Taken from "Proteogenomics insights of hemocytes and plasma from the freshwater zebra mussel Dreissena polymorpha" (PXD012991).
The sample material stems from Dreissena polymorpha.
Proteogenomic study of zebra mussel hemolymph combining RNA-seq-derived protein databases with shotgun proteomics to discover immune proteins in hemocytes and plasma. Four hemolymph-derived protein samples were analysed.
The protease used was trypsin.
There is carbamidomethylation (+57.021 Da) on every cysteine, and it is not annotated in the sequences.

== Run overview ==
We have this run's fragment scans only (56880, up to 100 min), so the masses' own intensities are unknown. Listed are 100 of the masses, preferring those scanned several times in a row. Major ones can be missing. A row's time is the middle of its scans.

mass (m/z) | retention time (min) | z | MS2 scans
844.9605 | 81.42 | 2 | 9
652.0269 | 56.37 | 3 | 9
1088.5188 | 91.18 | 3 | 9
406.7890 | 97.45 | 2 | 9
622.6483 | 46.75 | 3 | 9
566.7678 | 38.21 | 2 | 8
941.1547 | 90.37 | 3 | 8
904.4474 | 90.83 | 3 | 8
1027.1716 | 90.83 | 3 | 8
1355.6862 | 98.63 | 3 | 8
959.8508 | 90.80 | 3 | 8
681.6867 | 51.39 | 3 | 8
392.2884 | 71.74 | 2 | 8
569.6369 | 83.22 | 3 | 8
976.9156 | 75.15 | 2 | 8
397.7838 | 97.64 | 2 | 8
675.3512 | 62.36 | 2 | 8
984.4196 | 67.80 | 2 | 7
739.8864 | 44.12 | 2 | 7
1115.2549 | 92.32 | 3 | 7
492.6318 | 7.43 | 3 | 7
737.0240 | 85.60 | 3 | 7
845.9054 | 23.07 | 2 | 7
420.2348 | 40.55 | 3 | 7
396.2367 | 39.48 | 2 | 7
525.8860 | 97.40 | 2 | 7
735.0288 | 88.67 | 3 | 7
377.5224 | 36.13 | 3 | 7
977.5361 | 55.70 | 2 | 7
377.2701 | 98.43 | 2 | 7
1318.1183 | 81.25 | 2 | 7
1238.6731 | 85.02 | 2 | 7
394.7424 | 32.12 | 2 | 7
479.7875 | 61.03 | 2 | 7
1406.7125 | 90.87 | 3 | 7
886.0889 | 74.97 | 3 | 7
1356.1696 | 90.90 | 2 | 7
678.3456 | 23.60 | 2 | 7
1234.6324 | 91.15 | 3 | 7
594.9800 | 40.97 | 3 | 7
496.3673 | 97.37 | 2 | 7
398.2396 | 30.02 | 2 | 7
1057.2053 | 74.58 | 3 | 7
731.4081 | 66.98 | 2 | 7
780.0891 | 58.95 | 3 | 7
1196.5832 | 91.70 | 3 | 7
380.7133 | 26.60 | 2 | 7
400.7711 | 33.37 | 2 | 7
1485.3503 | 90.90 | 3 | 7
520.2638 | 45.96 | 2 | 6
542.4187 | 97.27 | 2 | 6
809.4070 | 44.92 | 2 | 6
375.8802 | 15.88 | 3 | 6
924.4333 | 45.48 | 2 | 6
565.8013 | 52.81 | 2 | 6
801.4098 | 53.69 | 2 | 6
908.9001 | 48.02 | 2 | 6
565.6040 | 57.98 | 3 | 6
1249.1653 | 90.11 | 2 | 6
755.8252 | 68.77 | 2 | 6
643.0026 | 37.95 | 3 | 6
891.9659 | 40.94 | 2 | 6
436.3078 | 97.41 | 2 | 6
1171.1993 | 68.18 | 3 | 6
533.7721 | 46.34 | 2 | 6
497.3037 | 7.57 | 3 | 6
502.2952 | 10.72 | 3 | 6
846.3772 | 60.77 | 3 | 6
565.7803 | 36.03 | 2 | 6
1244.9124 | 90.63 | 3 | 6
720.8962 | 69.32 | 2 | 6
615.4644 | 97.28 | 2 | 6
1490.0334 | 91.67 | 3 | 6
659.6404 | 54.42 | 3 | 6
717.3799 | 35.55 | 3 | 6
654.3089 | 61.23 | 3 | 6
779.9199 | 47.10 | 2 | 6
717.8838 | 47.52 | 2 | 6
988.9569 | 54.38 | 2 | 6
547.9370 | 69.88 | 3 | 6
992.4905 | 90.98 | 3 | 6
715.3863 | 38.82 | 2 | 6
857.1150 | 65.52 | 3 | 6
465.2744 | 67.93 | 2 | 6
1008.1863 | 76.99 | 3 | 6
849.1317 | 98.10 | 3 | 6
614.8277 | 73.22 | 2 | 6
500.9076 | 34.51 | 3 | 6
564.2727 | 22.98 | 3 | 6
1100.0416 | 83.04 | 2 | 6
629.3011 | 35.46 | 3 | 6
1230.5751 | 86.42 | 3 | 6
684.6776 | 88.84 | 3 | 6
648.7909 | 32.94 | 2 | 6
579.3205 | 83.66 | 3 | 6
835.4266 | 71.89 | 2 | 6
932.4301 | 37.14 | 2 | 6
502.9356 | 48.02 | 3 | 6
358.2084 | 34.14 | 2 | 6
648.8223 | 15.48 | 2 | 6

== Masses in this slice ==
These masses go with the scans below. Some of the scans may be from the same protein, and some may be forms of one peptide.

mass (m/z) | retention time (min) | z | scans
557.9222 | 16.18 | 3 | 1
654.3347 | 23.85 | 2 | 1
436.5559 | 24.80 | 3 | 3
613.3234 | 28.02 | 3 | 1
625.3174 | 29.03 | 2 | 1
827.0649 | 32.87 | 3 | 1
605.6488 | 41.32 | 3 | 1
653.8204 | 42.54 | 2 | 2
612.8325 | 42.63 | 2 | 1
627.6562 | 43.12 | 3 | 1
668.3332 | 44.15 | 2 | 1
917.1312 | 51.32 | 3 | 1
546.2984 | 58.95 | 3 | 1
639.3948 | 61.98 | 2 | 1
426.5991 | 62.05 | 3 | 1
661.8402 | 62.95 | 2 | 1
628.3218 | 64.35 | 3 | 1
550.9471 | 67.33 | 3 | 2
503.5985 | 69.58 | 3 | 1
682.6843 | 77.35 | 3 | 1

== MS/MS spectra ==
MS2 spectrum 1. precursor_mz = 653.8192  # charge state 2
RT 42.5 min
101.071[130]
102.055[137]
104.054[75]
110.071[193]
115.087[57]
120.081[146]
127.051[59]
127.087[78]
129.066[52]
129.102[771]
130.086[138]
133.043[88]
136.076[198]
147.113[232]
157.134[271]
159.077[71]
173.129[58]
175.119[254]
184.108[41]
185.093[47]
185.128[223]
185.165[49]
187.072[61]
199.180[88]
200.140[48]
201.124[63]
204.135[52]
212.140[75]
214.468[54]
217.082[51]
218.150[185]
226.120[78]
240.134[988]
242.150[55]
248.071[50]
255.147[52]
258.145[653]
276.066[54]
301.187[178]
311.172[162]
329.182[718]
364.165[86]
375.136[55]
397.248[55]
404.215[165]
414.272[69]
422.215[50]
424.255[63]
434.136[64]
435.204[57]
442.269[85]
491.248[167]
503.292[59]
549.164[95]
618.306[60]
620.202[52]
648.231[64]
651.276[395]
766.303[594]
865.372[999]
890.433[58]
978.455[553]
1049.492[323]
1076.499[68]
Best match: GSLAIVDCSGEAK
Est. probability: 99%
Interpreted peaks:
147.113: y1
218.150: y2
404.215: y4
491.248: y5
651.276: y6
766.303: y7
865.372: y8
978.455: y9
1049.492: y10
258.145: b3
329.182: b4
442.269: b5
129.102: y1-H2O
130.086: y1-NH3
200.140: y2-H2O
201.124: y2-NH3
127.051: b2-H2O
240.134: b3-H2O
311.172: b4-H2O
424.255: b5-H2O
301.187: a4
414.272: a5
157.134: internal-LA-CO
159.077: internal-GE-CO
185.128: internal-LA
187.072: internal-GE
248.071: internal-CS
276.066: internal-DC
434.136: internal-CSGE
102.055: imm E
133.043: imm C(cam)

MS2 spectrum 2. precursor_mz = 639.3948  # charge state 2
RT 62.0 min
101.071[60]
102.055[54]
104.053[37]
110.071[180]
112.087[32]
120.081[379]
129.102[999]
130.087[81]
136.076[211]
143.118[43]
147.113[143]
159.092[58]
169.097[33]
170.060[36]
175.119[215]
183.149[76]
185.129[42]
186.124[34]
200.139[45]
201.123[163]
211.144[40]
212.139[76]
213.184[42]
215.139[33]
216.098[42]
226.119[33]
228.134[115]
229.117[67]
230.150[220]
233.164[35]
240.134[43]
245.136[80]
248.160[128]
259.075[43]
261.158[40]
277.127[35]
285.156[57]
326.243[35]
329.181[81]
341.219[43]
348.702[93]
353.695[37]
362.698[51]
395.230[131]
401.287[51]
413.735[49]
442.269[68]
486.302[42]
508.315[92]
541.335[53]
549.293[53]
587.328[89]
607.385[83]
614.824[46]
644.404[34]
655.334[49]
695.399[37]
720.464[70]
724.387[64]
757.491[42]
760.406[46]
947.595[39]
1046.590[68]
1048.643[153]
Best match: TKTNLLVIFTK
Est. probability: 99%
Interpreted peaks:
147.113: y1
248.160: y2
395.230: y3
508.315: y4
607.385: y5
720.464: y6
947.595: y8
1048.643: y9
230.150: b2
129.102: y1-H2O
130.087: y1-NH3
212.139: b2-H2O
326.243: internal-LLV
329.181: internal-TNL
341.219: internal-NLL
442.269: internal-TNLL
120.081: imm F
Probable co-eluting peptide: VRFPSHFSSDLKDLLR (3+), giving y1 175.119, y3 401.287, b5 587.328, b6 724.387, y6 757.491, y9 1046.590

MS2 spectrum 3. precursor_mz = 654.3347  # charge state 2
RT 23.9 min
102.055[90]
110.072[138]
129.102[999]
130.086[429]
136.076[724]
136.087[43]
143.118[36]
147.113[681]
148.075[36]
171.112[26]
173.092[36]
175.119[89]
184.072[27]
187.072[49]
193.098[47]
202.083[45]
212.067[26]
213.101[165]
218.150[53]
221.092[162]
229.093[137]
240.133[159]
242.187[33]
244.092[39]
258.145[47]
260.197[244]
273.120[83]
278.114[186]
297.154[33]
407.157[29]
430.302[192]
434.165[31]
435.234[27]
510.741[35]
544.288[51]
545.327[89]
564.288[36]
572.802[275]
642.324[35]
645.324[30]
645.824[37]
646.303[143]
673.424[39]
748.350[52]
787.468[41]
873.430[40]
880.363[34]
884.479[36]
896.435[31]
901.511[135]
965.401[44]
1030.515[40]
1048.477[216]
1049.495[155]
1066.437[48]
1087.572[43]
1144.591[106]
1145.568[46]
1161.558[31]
Best match: YGGENNKDGLIK
Est. probability: 99%
Interpreted peaks:
147.113: y1
260.197: y2
430.302: y4
545.327: y5
673.424: y6
787.468: y7
901.511: y8
1087.572: y10
544.288: y10^2
1144.591: y11
572.802: y11^2
221.092: b2
278.114: b3
407.157: b4
1048.477: b10
1161.558: b11
129.102: y1-H2O
130.086: y1-NH3
242.187: y2-H2O
884.479: y8-NH3
564.288: y11-NH3^2
193.098: a2
645.324: precursor-H2O^2
645.824: precursor-NH3^2
143.118: internal-GL-CO
171.112: internal-GL
187.072: internal-GE
229.093: internal-NN
244.092: internal-EN
102.055: imm E
136.076: imm Y

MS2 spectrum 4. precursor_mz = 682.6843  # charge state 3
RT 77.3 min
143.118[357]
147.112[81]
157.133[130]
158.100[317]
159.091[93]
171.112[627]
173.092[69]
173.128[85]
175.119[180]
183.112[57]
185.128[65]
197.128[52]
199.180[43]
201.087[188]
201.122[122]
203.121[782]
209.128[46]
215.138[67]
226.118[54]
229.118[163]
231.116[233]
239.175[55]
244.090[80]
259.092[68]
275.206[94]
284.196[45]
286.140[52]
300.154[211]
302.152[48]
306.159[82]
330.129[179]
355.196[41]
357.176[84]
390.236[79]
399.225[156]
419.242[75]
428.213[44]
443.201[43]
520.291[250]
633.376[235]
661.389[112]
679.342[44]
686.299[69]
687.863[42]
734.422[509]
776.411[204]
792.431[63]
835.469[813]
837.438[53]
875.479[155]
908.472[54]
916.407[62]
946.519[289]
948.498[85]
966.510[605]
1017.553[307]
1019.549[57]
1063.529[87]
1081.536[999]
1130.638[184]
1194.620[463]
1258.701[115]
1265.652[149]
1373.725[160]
Best match: MVAEEIDGALAAVDATVDKK
Est. probability: 99%
Interpreted peaks:
147.112: y1
275.206: y2
390.236: y3
661.389: y6
776.411: y7
875.479: y8
946.519: y9
1017.553: y10
1130.638: y11
1258.701: y13
1373.725: y14
908.472: y18^2
231.116: b2
302.152: b3
916.407: b9
203.121: a2
244.090: internal-DGA
286.140: internal-IDG
300.154: internal-VAE
330.129: internal-AEE
357.176: internal-IDGA

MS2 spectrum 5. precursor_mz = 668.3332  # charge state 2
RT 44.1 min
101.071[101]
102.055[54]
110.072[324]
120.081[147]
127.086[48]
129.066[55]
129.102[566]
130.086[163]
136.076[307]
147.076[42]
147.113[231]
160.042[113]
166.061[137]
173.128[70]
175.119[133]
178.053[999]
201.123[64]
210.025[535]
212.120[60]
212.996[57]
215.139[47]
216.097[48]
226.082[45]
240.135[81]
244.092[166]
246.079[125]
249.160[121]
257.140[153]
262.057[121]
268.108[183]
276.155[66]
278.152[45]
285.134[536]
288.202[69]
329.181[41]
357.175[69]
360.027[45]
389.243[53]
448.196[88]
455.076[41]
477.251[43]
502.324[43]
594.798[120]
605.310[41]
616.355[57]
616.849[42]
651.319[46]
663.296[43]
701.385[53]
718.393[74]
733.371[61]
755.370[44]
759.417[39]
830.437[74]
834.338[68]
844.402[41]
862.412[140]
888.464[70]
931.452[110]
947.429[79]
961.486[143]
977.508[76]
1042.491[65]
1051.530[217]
Best match: FHYEEQLLEK
Est. probability: 99%
Interpreted peaks:
147.113: y1
276.155: y2
389.243: y3
502.324: y4
759.417: y6
888.464: y7
1051.530: y8
594.798: y9^2
285.134: b2
448.196: b3
834.338: b6
947.429: b7
129.102: y1-H2O
130.086: y1-NH3
1042.491: b8-H2O
257.140: a2
101.071: imm Q
102.055: imm E
110.072: imm H
120.081: imm F
136.076: imm Y

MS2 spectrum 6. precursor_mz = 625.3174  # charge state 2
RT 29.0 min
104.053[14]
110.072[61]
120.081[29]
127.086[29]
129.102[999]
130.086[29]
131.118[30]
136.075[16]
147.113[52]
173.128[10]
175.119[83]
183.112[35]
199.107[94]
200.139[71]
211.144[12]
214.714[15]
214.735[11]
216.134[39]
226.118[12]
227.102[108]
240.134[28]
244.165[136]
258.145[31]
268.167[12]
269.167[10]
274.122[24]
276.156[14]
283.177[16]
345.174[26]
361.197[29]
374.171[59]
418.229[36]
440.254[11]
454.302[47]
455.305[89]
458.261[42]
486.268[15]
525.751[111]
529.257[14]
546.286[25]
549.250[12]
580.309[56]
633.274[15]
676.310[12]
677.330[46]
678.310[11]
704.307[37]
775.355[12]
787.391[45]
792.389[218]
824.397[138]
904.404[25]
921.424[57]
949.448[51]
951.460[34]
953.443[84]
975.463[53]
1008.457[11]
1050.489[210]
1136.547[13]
Best match: AKPEFMQAAEK
Est. probability: 99%
Interpreted peaks:
147.113: y1
276.156: y2
418.229: y4
546.286: y5
677.330: y6
824.397: y7
953.443: y8
1050.489: y9
525.751: y9^2
200.139: b2
129.102: y1-H2O
130.086: y1-NH3
258.145: y2-H2O
529.257: y5-NH3
183.112: b2-NH3
374.171: internal-PEF
633.274: internal-PEFMQ
704.307: internal-PEFMQA
104.053: imm M
120.081: imm F

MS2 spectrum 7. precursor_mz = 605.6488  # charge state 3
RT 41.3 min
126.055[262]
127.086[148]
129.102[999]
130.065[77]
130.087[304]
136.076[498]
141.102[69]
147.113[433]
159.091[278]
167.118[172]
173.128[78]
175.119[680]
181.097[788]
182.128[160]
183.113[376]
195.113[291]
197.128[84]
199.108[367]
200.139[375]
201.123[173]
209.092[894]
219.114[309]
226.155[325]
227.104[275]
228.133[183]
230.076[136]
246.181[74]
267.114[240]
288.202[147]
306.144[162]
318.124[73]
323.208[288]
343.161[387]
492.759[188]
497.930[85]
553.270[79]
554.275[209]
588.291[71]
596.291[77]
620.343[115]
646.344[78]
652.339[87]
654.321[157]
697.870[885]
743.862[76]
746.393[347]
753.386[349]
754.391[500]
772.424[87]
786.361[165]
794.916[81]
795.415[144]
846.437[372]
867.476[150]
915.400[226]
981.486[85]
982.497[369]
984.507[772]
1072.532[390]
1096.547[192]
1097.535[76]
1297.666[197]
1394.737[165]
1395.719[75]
Best match: EPPPPPKPEPEWSTVK
Est. probability: 99%
Interpreted peaks:
147.113: y1
246.181: y2
620.343: y5
846.437: y7
1072.532: y9
1297.666: y11
1394.737: y12
697.870: y12^2
746.393: y13^2
497.930: y13^3
794.916: y14^2
227.104: b2
129.102: y1-H2O
130.087: y1-NH3
209.092: b2-H2O
306.144: b3-H2O
199.108: a2
323.208: internal-PPK
159.091: imm W
795.415: y14^2 13C
Probable co-eluting peptide: INDITVYQSR (2+), giving y1 175.119, b2 228.133, b3 343.161, y4 553.270, y5 652.339, y6 753.386

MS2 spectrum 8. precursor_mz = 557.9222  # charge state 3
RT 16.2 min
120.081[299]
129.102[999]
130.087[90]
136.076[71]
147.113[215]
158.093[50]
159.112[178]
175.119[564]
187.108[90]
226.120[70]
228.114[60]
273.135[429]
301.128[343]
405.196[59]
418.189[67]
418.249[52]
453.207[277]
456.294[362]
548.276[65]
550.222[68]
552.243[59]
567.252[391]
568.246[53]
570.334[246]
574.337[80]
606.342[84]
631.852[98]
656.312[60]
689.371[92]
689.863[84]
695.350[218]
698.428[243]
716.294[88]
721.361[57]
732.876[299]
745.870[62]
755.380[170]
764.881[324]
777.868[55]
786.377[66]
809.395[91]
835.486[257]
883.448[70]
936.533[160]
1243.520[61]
Best match: HYKDGDFNKNYDR
Est. probability: 99%
Interpreted peaks:
175.119: y1
453.207: y3
567.252: y4
695.350: y5
809.395: y6
405.196: y6^2
1243.520: y10
301.128: b2
716.294: b6
158.093: y1-NH3
550.222: y4-NH3
273.135: a2
552.243: precursor-NH3^3
120.081: imm F
136.076: imm Y

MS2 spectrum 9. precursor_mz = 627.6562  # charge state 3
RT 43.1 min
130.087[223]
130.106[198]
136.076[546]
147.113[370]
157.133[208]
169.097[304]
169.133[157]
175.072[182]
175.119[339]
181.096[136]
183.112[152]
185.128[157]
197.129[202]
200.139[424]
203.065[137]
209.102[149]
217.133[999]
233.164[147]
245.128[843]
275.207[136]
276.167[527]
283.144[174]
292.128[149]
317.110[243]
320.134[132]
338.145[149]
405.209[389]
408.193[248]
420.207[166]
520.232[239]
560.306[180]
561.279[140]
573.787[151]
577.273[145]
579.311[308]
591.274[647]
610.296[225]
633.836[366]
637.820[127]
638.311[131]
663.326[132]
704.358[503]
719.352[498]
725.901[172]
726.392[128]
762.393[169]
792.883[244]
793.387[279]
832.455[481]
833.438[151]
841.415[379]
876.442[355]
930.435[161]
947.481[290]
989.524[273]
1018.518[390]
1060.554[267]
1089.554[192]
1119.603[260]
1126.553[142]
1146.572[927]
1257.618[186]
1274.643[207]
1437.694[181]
Best match: AKPFYQGAADKLADETR
Est. probability: 99%
Interpreted peaks:
175.119: y1
276.167: y2
405.209: y3
520.232: y4
591.274: y5
704.358: y6
832.455: y7
947.481: y8
1018.518: y9
1089.554: y10
1146.572: y11
573.787: y11^2
1274.643: y12
637.820: y12^2
1437.694: y13
719.352: y13^2
792.883: y14^2
841.415: y15^2
561.279: y15^3
200.139: b2
1257.618: y12-NH3
183.112: b2-NH3
157.133: internal-LA-CO
185.128: internal-LA
217.133: internal-PF-CO
245.128: internal-PF
292.128: internal-YQ
408.193: internal-PFY
136.076: imm Y
793.387: y14^2 13C

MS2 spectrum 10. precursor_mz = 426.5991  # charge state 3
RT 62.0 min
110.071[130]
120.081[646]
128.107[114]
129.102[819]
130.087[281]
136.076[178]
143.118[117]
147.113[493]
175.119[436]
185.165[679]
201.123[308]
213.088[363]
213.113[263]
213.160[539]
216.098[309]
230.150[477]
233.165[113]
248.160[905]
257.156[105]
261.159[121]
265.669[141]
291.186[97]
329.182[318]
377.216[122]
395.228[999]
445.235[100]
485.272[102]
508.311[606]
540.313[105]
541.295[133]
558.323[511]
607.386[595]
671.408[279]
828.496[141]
The same neutral mass as scan 2, in a different charge state and at about the same time. The peaks in common include that scan's b2, y1, y2, y3, y4 and y5.
Best match: TKTNLLVIFTK
Est. probability: 99%
Interpreted peaks:
147.113: y1
248.160: y2
395.228: y3
508.311: y4
607.386: y5
230.150: b2
445.235: b4
558.323: b5
671.408: b6
129.102: y1-H2O
130.087: y1-NH3
377.216: y3-H2O
540.313: b5-H2O
541.295: b5-NH3
185.165: internal-LV-CO
213.160: internal-LV
216.098: internal-TN
233.165: internal-IF-CO
261.159: internal-IF
329.182: internal-TNL
120.081: imm F

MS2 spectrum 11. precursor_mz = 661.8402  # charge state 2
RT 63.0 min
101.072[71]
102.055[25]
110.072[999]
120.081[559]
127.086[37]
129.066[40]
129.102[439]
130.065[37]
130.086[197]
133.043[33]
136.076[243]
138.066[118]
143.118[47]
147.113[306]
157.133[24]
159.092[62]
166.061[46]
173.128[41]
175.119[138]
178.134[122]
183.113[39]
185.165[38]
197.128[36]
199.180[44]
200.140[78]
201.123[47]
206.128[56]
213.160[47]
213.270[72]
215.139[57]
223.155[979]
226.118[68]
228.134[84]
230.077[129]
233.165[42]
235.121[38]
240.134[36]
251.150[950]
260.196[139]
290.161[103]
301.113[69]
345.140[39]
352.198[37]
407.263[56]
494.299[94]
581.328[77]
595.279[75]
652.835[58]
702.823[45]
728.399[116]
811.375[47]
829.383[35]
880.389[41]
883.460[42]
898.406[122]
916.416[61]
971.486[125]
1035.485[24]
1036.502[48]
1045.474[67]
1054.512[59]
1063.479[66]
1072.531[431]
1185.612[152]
Best match: HLTGADFSSFLK
Est. probability: 99%
Interpreted peaks:
147.113: y1
260.196: y2
407.263: y3
494.299: y4
581.328: y5
728.399: y6
971.486: y9
1072.531: y10
1185.612: y11
251.150: b2
352.198: b3
595.279: b6
829.383: b8
916.416: b9
1063.479: b10
129.102: y1-H2O
130.086: y1-NH3
1054.512: y10-H2O
811.375: b8-H2O
898.406: b9-H2O
1045.474: b10-H2O
223.155: a2
1035.485: a10
652.835: precursor-H2O^2
101.072: internal-GA-CO
129.066: internal-GA
197.128: internal-LT-H2O
215.139: internal-LT
345.140: internal-TGAD
110.072: imm H
120.081: imm F

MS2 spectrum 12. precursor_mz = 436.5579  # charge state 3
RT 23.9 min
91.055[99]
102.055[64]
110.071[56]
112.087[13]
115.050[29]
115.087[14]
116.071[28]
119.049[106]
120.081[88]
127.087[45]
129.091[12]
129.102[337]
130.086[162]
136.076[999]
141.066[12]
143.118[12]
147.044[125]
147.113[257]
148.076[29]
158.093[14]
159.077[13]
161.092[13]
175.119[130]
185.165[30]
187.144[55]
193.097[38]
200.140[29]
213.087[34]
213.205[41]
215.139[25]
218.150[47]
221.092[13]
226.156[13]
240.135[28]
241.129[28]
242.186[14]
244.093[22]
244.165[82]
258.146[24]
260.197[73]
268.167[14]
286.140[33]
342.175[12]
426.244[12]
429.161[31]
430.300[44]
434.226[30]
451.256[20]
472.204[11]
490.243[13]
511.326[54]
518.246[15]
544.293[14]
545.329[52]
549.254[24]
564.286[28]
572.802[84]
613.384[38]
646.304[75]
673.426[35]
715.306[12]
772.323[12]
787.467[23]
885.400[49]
Same neutral mass as scan 3, in a different charge state and at about the same time. Recurring here: that scan's y1, y2, y4, y5, y6, y7, y10^2 and y11^2.
Best match: YGGENNKDGLIK
Est. probability: 99%
Interpreted peaks:
147.113: y1
260.197: y2
187.144: y3^2
430.300: y4
545.329: y5
673.426: y6
787.467: y7
451.256: y8^2
544.293: y10^2
572.802: y11^2
221.092: b2
129.102: y1-H2O
130.086: y1-NH3
242.186: y2-H2O
564.286: y11-NH3^2
193.097: a2
115.050: internal-GG
244.093: internal-EN
286.140: internal-DGL
102.055: imm E
136.076: imm Y

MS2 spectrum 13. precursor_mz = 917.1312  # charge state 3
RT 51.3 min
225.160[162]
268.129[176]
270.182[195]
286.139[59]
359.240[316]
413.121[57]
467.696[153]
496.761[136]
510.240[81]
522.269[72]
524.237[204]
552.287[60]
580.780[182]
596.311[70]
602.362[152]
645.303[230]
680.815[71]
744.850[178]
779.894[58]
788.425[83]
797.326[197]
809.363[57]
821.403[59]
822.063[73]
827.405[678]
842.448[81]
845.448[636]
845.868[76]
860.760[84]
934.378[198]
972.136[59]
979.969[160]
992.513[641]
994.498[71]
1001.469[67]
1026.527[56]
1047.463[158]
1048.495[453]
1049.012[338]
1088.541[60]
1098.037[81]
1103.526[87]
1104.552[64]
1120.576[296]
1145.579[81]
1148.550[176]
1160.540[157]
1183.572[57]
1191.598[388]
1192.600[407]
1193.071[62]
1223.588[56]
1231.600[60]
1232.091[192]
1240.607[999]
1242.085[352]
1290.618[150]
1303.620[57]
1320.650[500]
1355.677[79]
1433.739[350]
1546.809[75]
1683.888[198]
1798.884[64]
Best match: VAVPSTVHCDHLIEAQFGGEKDLAR
Est. probability: 75%
Interpreted peaks:
359.240: y3
602.362: y5
788.425: y7
845.448: y8
992.513: y9
496.761: y9^2
1120.576: y10
1191.598: y11
596.311: y11^2
1320.650: y12
1433.739: y13
1546.809: y14
1683.888: y15
842.448: y15^2
1798.884: y16
979.969: y17^2
1048.495: y18^2
1098.037: y19^2
1148.550: y20^2
1240.607: y22^2
827.405: y22^3
270.182: b3
779.894: b14^2
552.287: y10-NH3^2
1303.620: y12-NH3
1183.572: y21-NH3^2
1231.600: y22-H2O^2
1232.091: y22-NH3^2
1001.469: b19-NH3^2
268.129: internal-PST-H2O
286.139: internal-PST
413.121: internal-HCD
522.269: internal-PSTVH
1192.600: y11 13C

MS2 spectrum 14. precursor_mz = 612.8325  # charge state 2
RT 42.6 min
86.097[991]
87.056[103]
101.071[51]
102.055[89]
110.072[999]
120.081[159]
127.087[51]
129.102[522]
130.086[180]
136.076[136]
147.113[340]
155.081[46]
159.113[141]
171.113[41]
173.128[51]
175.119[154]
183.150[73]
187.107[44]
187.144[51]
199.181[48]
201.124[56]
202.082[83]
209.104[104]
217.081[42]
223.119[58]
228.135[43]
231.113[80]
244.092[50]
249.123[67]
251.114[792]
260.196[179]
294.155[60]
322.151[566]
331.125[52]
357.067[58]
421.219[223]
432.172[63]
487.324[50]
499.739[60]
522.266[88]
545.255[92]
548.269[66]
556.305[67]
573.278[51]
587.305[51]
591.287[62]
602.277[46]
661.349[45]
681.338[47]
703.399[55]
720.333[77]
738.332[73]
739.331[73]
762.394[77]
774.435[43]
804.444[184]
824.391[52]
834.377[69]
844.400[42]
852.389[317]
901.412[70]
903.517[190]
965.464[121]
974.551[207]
Best match: [Acetyl]-AHAVTSENIIK
Est. probability: 99%
Interpreted peaks:
147.113: y1
260.196: y2
487.324: y4
703.399: y6
804.444: y7
903.517: y8
974.551: y9
556.305: y10^2
251.114: b2
322.151: b3
421.219: b4
522.266: b5
852.389: b8
965.464: b9
129.102: y1-H2O
130.086: y1-NH3
591.287: b6-H2O
720.333: b7-H2O
834.377: b8-H2O
223.119: a2
294.155: a3
824.391: a8
171.113: internal-AV
173.128: internal-VT-CO
201.124: internal-VT
209.104: internal-HA
217.081: internal-SE
228.135: internal-NI
244.092: internal-EN
331.125: internal-SEN
432.172: internal-TSEN
86.097: imm L/I
87.056: imm N
102.055: imm E
110.072: imm H

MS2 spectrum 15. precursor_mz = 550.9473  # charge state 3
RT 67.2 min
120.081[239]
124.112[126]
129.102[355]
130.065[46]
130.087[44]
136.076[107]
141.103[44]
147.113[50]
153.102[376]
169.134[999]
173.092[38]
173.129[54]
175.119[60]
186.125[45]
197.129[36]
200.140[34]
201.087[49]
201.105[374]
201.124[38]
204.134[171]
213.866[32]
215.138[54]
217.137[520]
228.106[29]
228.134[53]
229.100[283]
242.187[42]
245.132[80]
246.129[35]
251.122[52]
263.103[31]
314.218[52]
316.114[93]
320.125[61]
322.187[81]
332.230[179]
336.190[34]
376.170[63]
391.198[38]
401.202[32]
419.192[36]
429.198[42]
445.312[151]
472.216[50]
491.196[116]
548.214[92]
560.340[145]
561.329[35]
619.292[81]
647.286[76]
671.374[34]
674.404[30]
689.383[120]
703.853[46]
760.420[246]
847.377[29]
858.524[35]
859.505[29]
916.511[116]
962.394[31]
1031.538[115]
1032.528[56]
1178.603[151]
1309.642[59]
Best match: LMPMFDGVAEDIKGK
Est. probability: 99%
Interpreted peaks:
147.113: y1
204.134: y2
332.230: y3
445.312: y4
560.340: y5
689.383: y6
760.420: y7
916.511: y9
1031.538: y10
1178.603: y11
1309.642: y12
703.853: y13^2
245.132: b2
129.102: y1-H2O
130.087: y1-NH3
186.125: y2-H2O
314.218: y3-H2O
671.374: y6-H2O
336.190: y6-H2O^2
217.137: a2
228.134: internal-GVA
316.114: internal-AED
320.125: internal-FDG
376.170: internal-PMF
419.192: internal-FDGV
429.198: internal-AEDI
491.196: internal-PMFD
548.214: internal-PMFDG
647.286: internal-PMFDGV
120.081: imm F

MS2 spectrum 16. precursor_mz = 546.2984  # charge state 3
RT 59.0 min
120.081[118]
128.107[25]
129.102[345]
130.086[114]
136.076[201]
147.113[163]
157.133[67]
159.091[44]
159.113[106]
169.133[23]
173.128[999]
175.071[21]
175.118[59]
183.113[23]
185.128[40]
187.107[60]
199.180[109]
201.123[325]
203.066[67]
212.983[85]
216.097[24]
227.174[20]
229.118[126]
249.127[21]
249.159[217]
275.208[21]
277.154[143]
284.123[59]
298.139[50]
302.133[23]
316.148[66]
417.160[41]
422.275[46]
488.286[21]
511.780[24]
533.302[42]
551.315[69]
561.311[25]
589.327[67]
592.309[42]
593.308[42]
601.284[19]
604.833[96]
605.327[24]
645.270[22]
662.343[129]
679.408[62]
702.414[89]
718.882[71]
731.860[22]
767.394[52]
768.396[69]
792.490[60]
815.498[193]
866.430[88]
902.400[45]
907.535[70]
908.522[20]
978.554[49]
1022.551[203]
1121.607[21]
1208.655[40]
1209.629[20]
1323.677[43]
Best match: SLIDSVDDLKEFKK
Est. probability: 99%
Interpreted peaks:
147.113: y1
275.208: y2
422.275: y3
551.315: y4
679.408: y5
792.490: y6
907.535: y7
1022.551: y8
511.780: y8^2
1121.607: y9
561.311: y9^2
1208.655: y10
604.833: y10^2
1323.677: y11
662.343: y11^2
718.882: y12^2
201.123: b2
129.102: y1-H2O
130.086: y1-NH3
533.302: y4-H2O
183.113: b2-H2O
173.128: a2
159.113: internal-SV-CO
175.071: internal-DS-CO
187.107: internal-SV
199.180: internal-LI-CO
203.066: internal-DS
227.174: internal-LI
229.118: internal-ID
284.123: internal-DSV-H2O
298.139: internal-IDS-H2O
302.133: internal-DSV
316.148: internal-IDS
417.160: internal-DSVD
120.081: imm F

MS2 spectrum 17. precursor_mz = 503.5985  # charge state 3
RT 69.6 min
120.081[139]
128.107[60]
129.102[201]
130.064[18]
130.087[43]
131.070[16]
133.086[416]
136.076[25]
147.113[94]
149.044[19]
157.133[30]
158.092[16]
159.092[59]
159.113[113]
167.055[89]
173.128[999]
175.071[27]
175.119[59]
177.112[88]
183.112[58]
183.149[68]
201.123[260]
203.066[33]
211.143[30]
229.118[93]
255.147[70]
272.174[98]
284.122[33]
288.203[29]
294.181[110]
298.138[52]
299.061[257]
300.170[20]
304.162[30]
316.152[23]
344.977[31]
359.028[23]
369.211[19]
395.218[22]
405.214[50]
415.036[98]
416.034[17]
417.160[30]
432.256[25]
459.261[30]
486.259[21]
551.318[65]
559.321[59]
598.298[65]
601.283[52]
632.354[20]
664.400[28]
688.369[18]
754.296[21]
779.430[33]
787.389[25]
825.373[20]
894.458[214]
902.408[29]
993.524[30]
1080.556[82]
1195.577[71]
Against scan 16, this peptide measures about 128.10 Da lighter. The peaks in common include that scan's b2 and y1. Shifted by that mass: scan 16's y3 to 294.181 (y2 here), y5 to 551.318 (y4 here), y6 to 664.400 (y5 here), y7 to 779.430 (y6 here), y8 to 894.458 (y7 here).
Best match: SLIDSVDDLKEFK
Est. probability: 99%
Interpreted peaks:
147.113: y1
294.181: y2
551.318: y4
664.400: y5
779.430: y6
894.458: y7
993.524: y8
1080.556: y9
1195.577: y10
598.298: y10^2
201.123: b2
129.102: y1-H2O
130.087: y1-NH3
405.214: y3-H2O
183.112: b2-H2O
173.128: a2
175.071: internal-DS-CO
203.066: internal-DS
229.118: internal-ID
298.138: internal-IDS-H2O
316.152: internal-IDS
417.160: internal-DSVD
120.081: imm F

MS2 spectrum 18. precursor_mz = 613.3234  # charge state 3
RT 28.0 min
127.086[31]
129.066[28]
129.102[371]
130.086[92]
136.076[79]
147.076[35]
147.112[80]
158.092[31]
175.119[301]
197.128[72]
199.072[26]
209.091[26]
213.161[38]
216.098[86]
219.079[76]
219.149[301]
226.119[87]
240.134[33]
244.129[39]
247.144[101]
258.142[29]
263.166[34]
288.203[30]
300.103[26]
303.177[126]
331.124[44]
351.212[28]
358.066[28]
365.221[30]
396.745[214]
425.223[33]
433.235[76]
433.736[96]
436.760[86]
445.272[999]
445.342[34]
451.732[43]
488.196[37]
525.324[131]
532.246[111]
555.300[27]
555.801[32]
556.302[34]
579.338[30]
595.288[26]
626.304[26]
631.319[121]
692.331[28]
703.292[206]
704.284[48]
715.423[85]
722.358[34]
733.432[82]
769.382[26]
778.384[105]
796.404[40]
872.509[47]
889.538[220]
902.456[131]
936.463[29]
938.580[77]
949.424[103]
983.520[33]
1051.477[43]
Best match: FVSQDKEDPPVAPPRR
Est. probability: 90%
Interpreted peaks:
175.119: y1
525.324: y4
263.166: y4^2
396.745: y7^2
889.538: y8
445.272: y8^2
796.404: y14^2
247.144: b2
949.424: b8
158.092: y1-NH3
579.338: y5-NH3
872.509: y8-NH3
436.760: y8-NH3^2
219.149: a2
197.128: internal-PV
216.098: internal-SQ
244.129: internal-DK
331.124: internal-SQD
351.212: internal-PPR
488.196: internal-DKED

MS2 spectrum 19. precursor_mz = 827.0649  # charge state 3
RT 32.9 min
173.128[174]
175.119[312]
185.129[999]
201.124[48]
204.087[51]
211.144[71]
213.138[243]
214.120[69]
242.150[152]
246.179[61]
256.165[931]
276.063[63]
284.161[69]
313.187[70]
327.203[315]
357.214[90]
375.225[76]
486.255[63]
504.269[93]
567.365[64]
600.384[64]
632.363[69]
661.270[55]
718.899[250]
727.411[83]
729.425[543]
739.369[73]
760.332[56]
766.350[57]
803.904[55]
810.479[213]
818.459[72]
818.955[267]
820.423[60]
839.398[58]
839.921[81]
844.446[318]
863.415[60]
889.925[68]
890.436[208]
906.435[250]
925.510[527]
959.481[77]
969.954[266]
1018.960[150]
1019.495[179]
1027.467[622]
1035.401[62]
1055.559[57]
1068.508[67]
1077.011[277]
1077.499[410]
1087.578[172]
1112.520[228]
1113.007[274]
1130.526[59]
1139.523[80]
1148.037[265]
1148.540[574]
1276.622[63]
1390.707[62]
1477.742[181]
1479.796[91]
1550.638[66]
Best match: ALAAVDCTAESNKEICNKEEVK
Est. probability: 99%
Interpreted peaks:
246.179: y2
375.225: y3
504.269: y4
632.363: y5
906.435: y7
1390.707: y11
1477.742: y12
739.369: y12^2
803.904: y13^2
839.398: y14^2
889.925: y15^2
969.954: y16^2
1027.467: y17^2
1077.011: y18^2
1112.520: y19^2
1148.037: y20^2
185.129: b2
256.165: b3
327.203: b4
357.214: y3-H2O
486.255: y4-H2O
1018.960: y17-NH3^2
1139.523: y20-NH3^2
242.150: internal-AAV
1148.540: y20^2 13C
Probable co-eluting peptide: SIPIRKDDEVQVVR (2+), giving y1 175.119, b2 201.124, b5 567.365, y5 600.384, y6 729.425, b8 925.510, y8 959.481, y9 1087.578

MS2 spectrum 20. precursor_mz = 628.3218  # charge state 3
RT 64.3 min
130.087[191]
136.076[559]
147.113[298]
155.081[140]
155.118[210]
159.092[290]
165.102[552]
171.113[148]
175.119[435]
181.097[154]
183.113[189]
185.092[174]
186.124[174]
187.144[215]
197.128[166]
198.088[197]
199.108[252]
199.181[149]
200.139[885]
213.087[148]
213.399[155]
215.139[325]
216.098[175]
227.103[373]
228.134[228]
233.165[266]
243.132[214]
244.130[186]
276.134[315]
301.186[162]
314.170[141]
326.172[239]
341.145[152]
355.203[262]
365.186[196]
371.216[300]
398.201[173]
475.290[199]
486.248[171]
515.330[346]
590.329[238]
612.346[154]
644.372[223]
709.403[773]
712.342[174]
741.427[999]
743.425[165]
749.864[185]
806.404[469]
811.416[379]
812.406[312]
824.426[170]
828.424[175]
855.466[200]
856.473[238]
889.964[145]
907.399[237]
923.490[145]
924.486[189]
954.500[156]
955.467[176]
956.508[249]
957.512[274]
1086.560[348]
Best match: DGPTAEIIYVDPHGLASK
Est. probability: 90%
Interpreted peaks:
147.113: y1
475.290: y5
612.346: y6
709.403: y7
355.203: y7^2
824.426: y8
923.490: y9
1086.560: y10
130.087: y1-NH3
314.170: internal-AEI
136.076: imm Y

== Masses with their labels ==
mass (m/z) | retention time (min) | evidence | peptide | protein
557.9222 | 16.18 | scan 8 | HYKDGDFNKNYDR | Thioredoxin domain-containing protein (A0A9D4M3L0)
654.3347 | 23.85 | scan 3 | YGGENNKDGLIK | Thioredoxin domain-containing protein (A0A9D4M3L0)
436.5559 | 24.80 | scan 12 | YGGENNKDGLIK | Thioredoxin domain-containing protein (A0A9D4M3L0)
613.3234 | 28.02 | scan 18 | FVSQDKEDPPVAPPRR | PH domain-containing protein (A0A9D4F268)
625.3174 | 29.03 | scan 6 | AKPEFMQAAEK | Thioredoxin domain-containing protein (A0A9D4M3L0)
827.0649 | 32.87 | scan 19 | ALAAVDCTAESNKEICNKEEVK | Thioredoxin domain-containing protein (A0A9D4M3L0)
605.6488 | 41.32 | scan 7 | EPPPPPKPEPEWSTVK | Thioredoxin domain-containing protein (A0A9D4M3L0)
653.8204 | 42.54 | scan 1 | GSLAIVDCSGEAK | Thioredoxin domain-containing protein (A0A9D4M3L0)
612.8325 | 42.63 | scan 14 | [Acetyl]-AHAVTSENIIK | PH domain-containing protein (A0A9D4F268)
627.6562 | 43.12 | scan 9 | AKPFYQGAADKLADETR | Thioredoxin domain-containing protein (A0A9D4M3L0)
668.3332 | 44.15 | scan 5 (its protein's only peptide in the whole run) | FHYEEQLLEK | Short-chain collagen C4-like (A0A9D4ENL0) (rests on one peptide)
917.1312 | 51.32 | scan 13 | VAVPSTVHCDHLIEAQFGGEKDLAR (uncertain) | -
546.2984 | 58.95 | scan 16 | SLIDSVDDLKEFKK | Thioredoxin domain-containing protein (A0A9D4M3L0)
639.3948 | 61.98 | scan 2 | TKTNLLVIFTK | Thioredoxin domain-containing protein (A0A9D4M3L0)
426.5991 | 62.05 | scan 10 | TKTNLLVIFTK | Thioredoxin domain-containing protein (A0A9D4M3L0)
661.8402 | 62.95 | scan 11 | HLTGADFSSFLK | Thioredoxin domain-containing protein (A0A9D4M3L0)
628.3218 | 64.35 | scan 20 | DGPTAEIIYVDPHGLASK | PH domain-containing protein (A0A9D4F268)
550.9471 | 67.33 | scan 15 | LMPMFDGVAEDIKGK | Thioredoxin domain-containing protein (A0A9D4M3L0)
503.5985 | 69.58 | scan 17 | SLIDSVDDLKEFK | Thioredoxin domain-containing protein (A0A9D4M3L0)
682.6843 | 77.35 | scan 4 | MVAEEIDGALAAVDATVDKK | Thioredoxin domain-containing protein (A0A9D4M3L0)

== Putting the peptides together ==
- Scans 1, 2, 3, 4, 6, 7, 8, 9, 10, 11, 12, 15, 16, 17 and 19: 13 peptides of Thioredoxin domain-containing protein (DPMN_031692, A0A9D4M3L0). These scans cover residues 26-39, 43-53, 61-88, 105-117, 235-246, 314-333, 426-436, 630-645, 650-661 and 681-719 of its 759 residues.
- Scans 14, 18 and 20: 3 peptides of PH domain-containing protein (DPMN_168216, A0A9D4F268). These scans cover residues 2-12, 800-815 and 1058-1075 of its 1152 residues.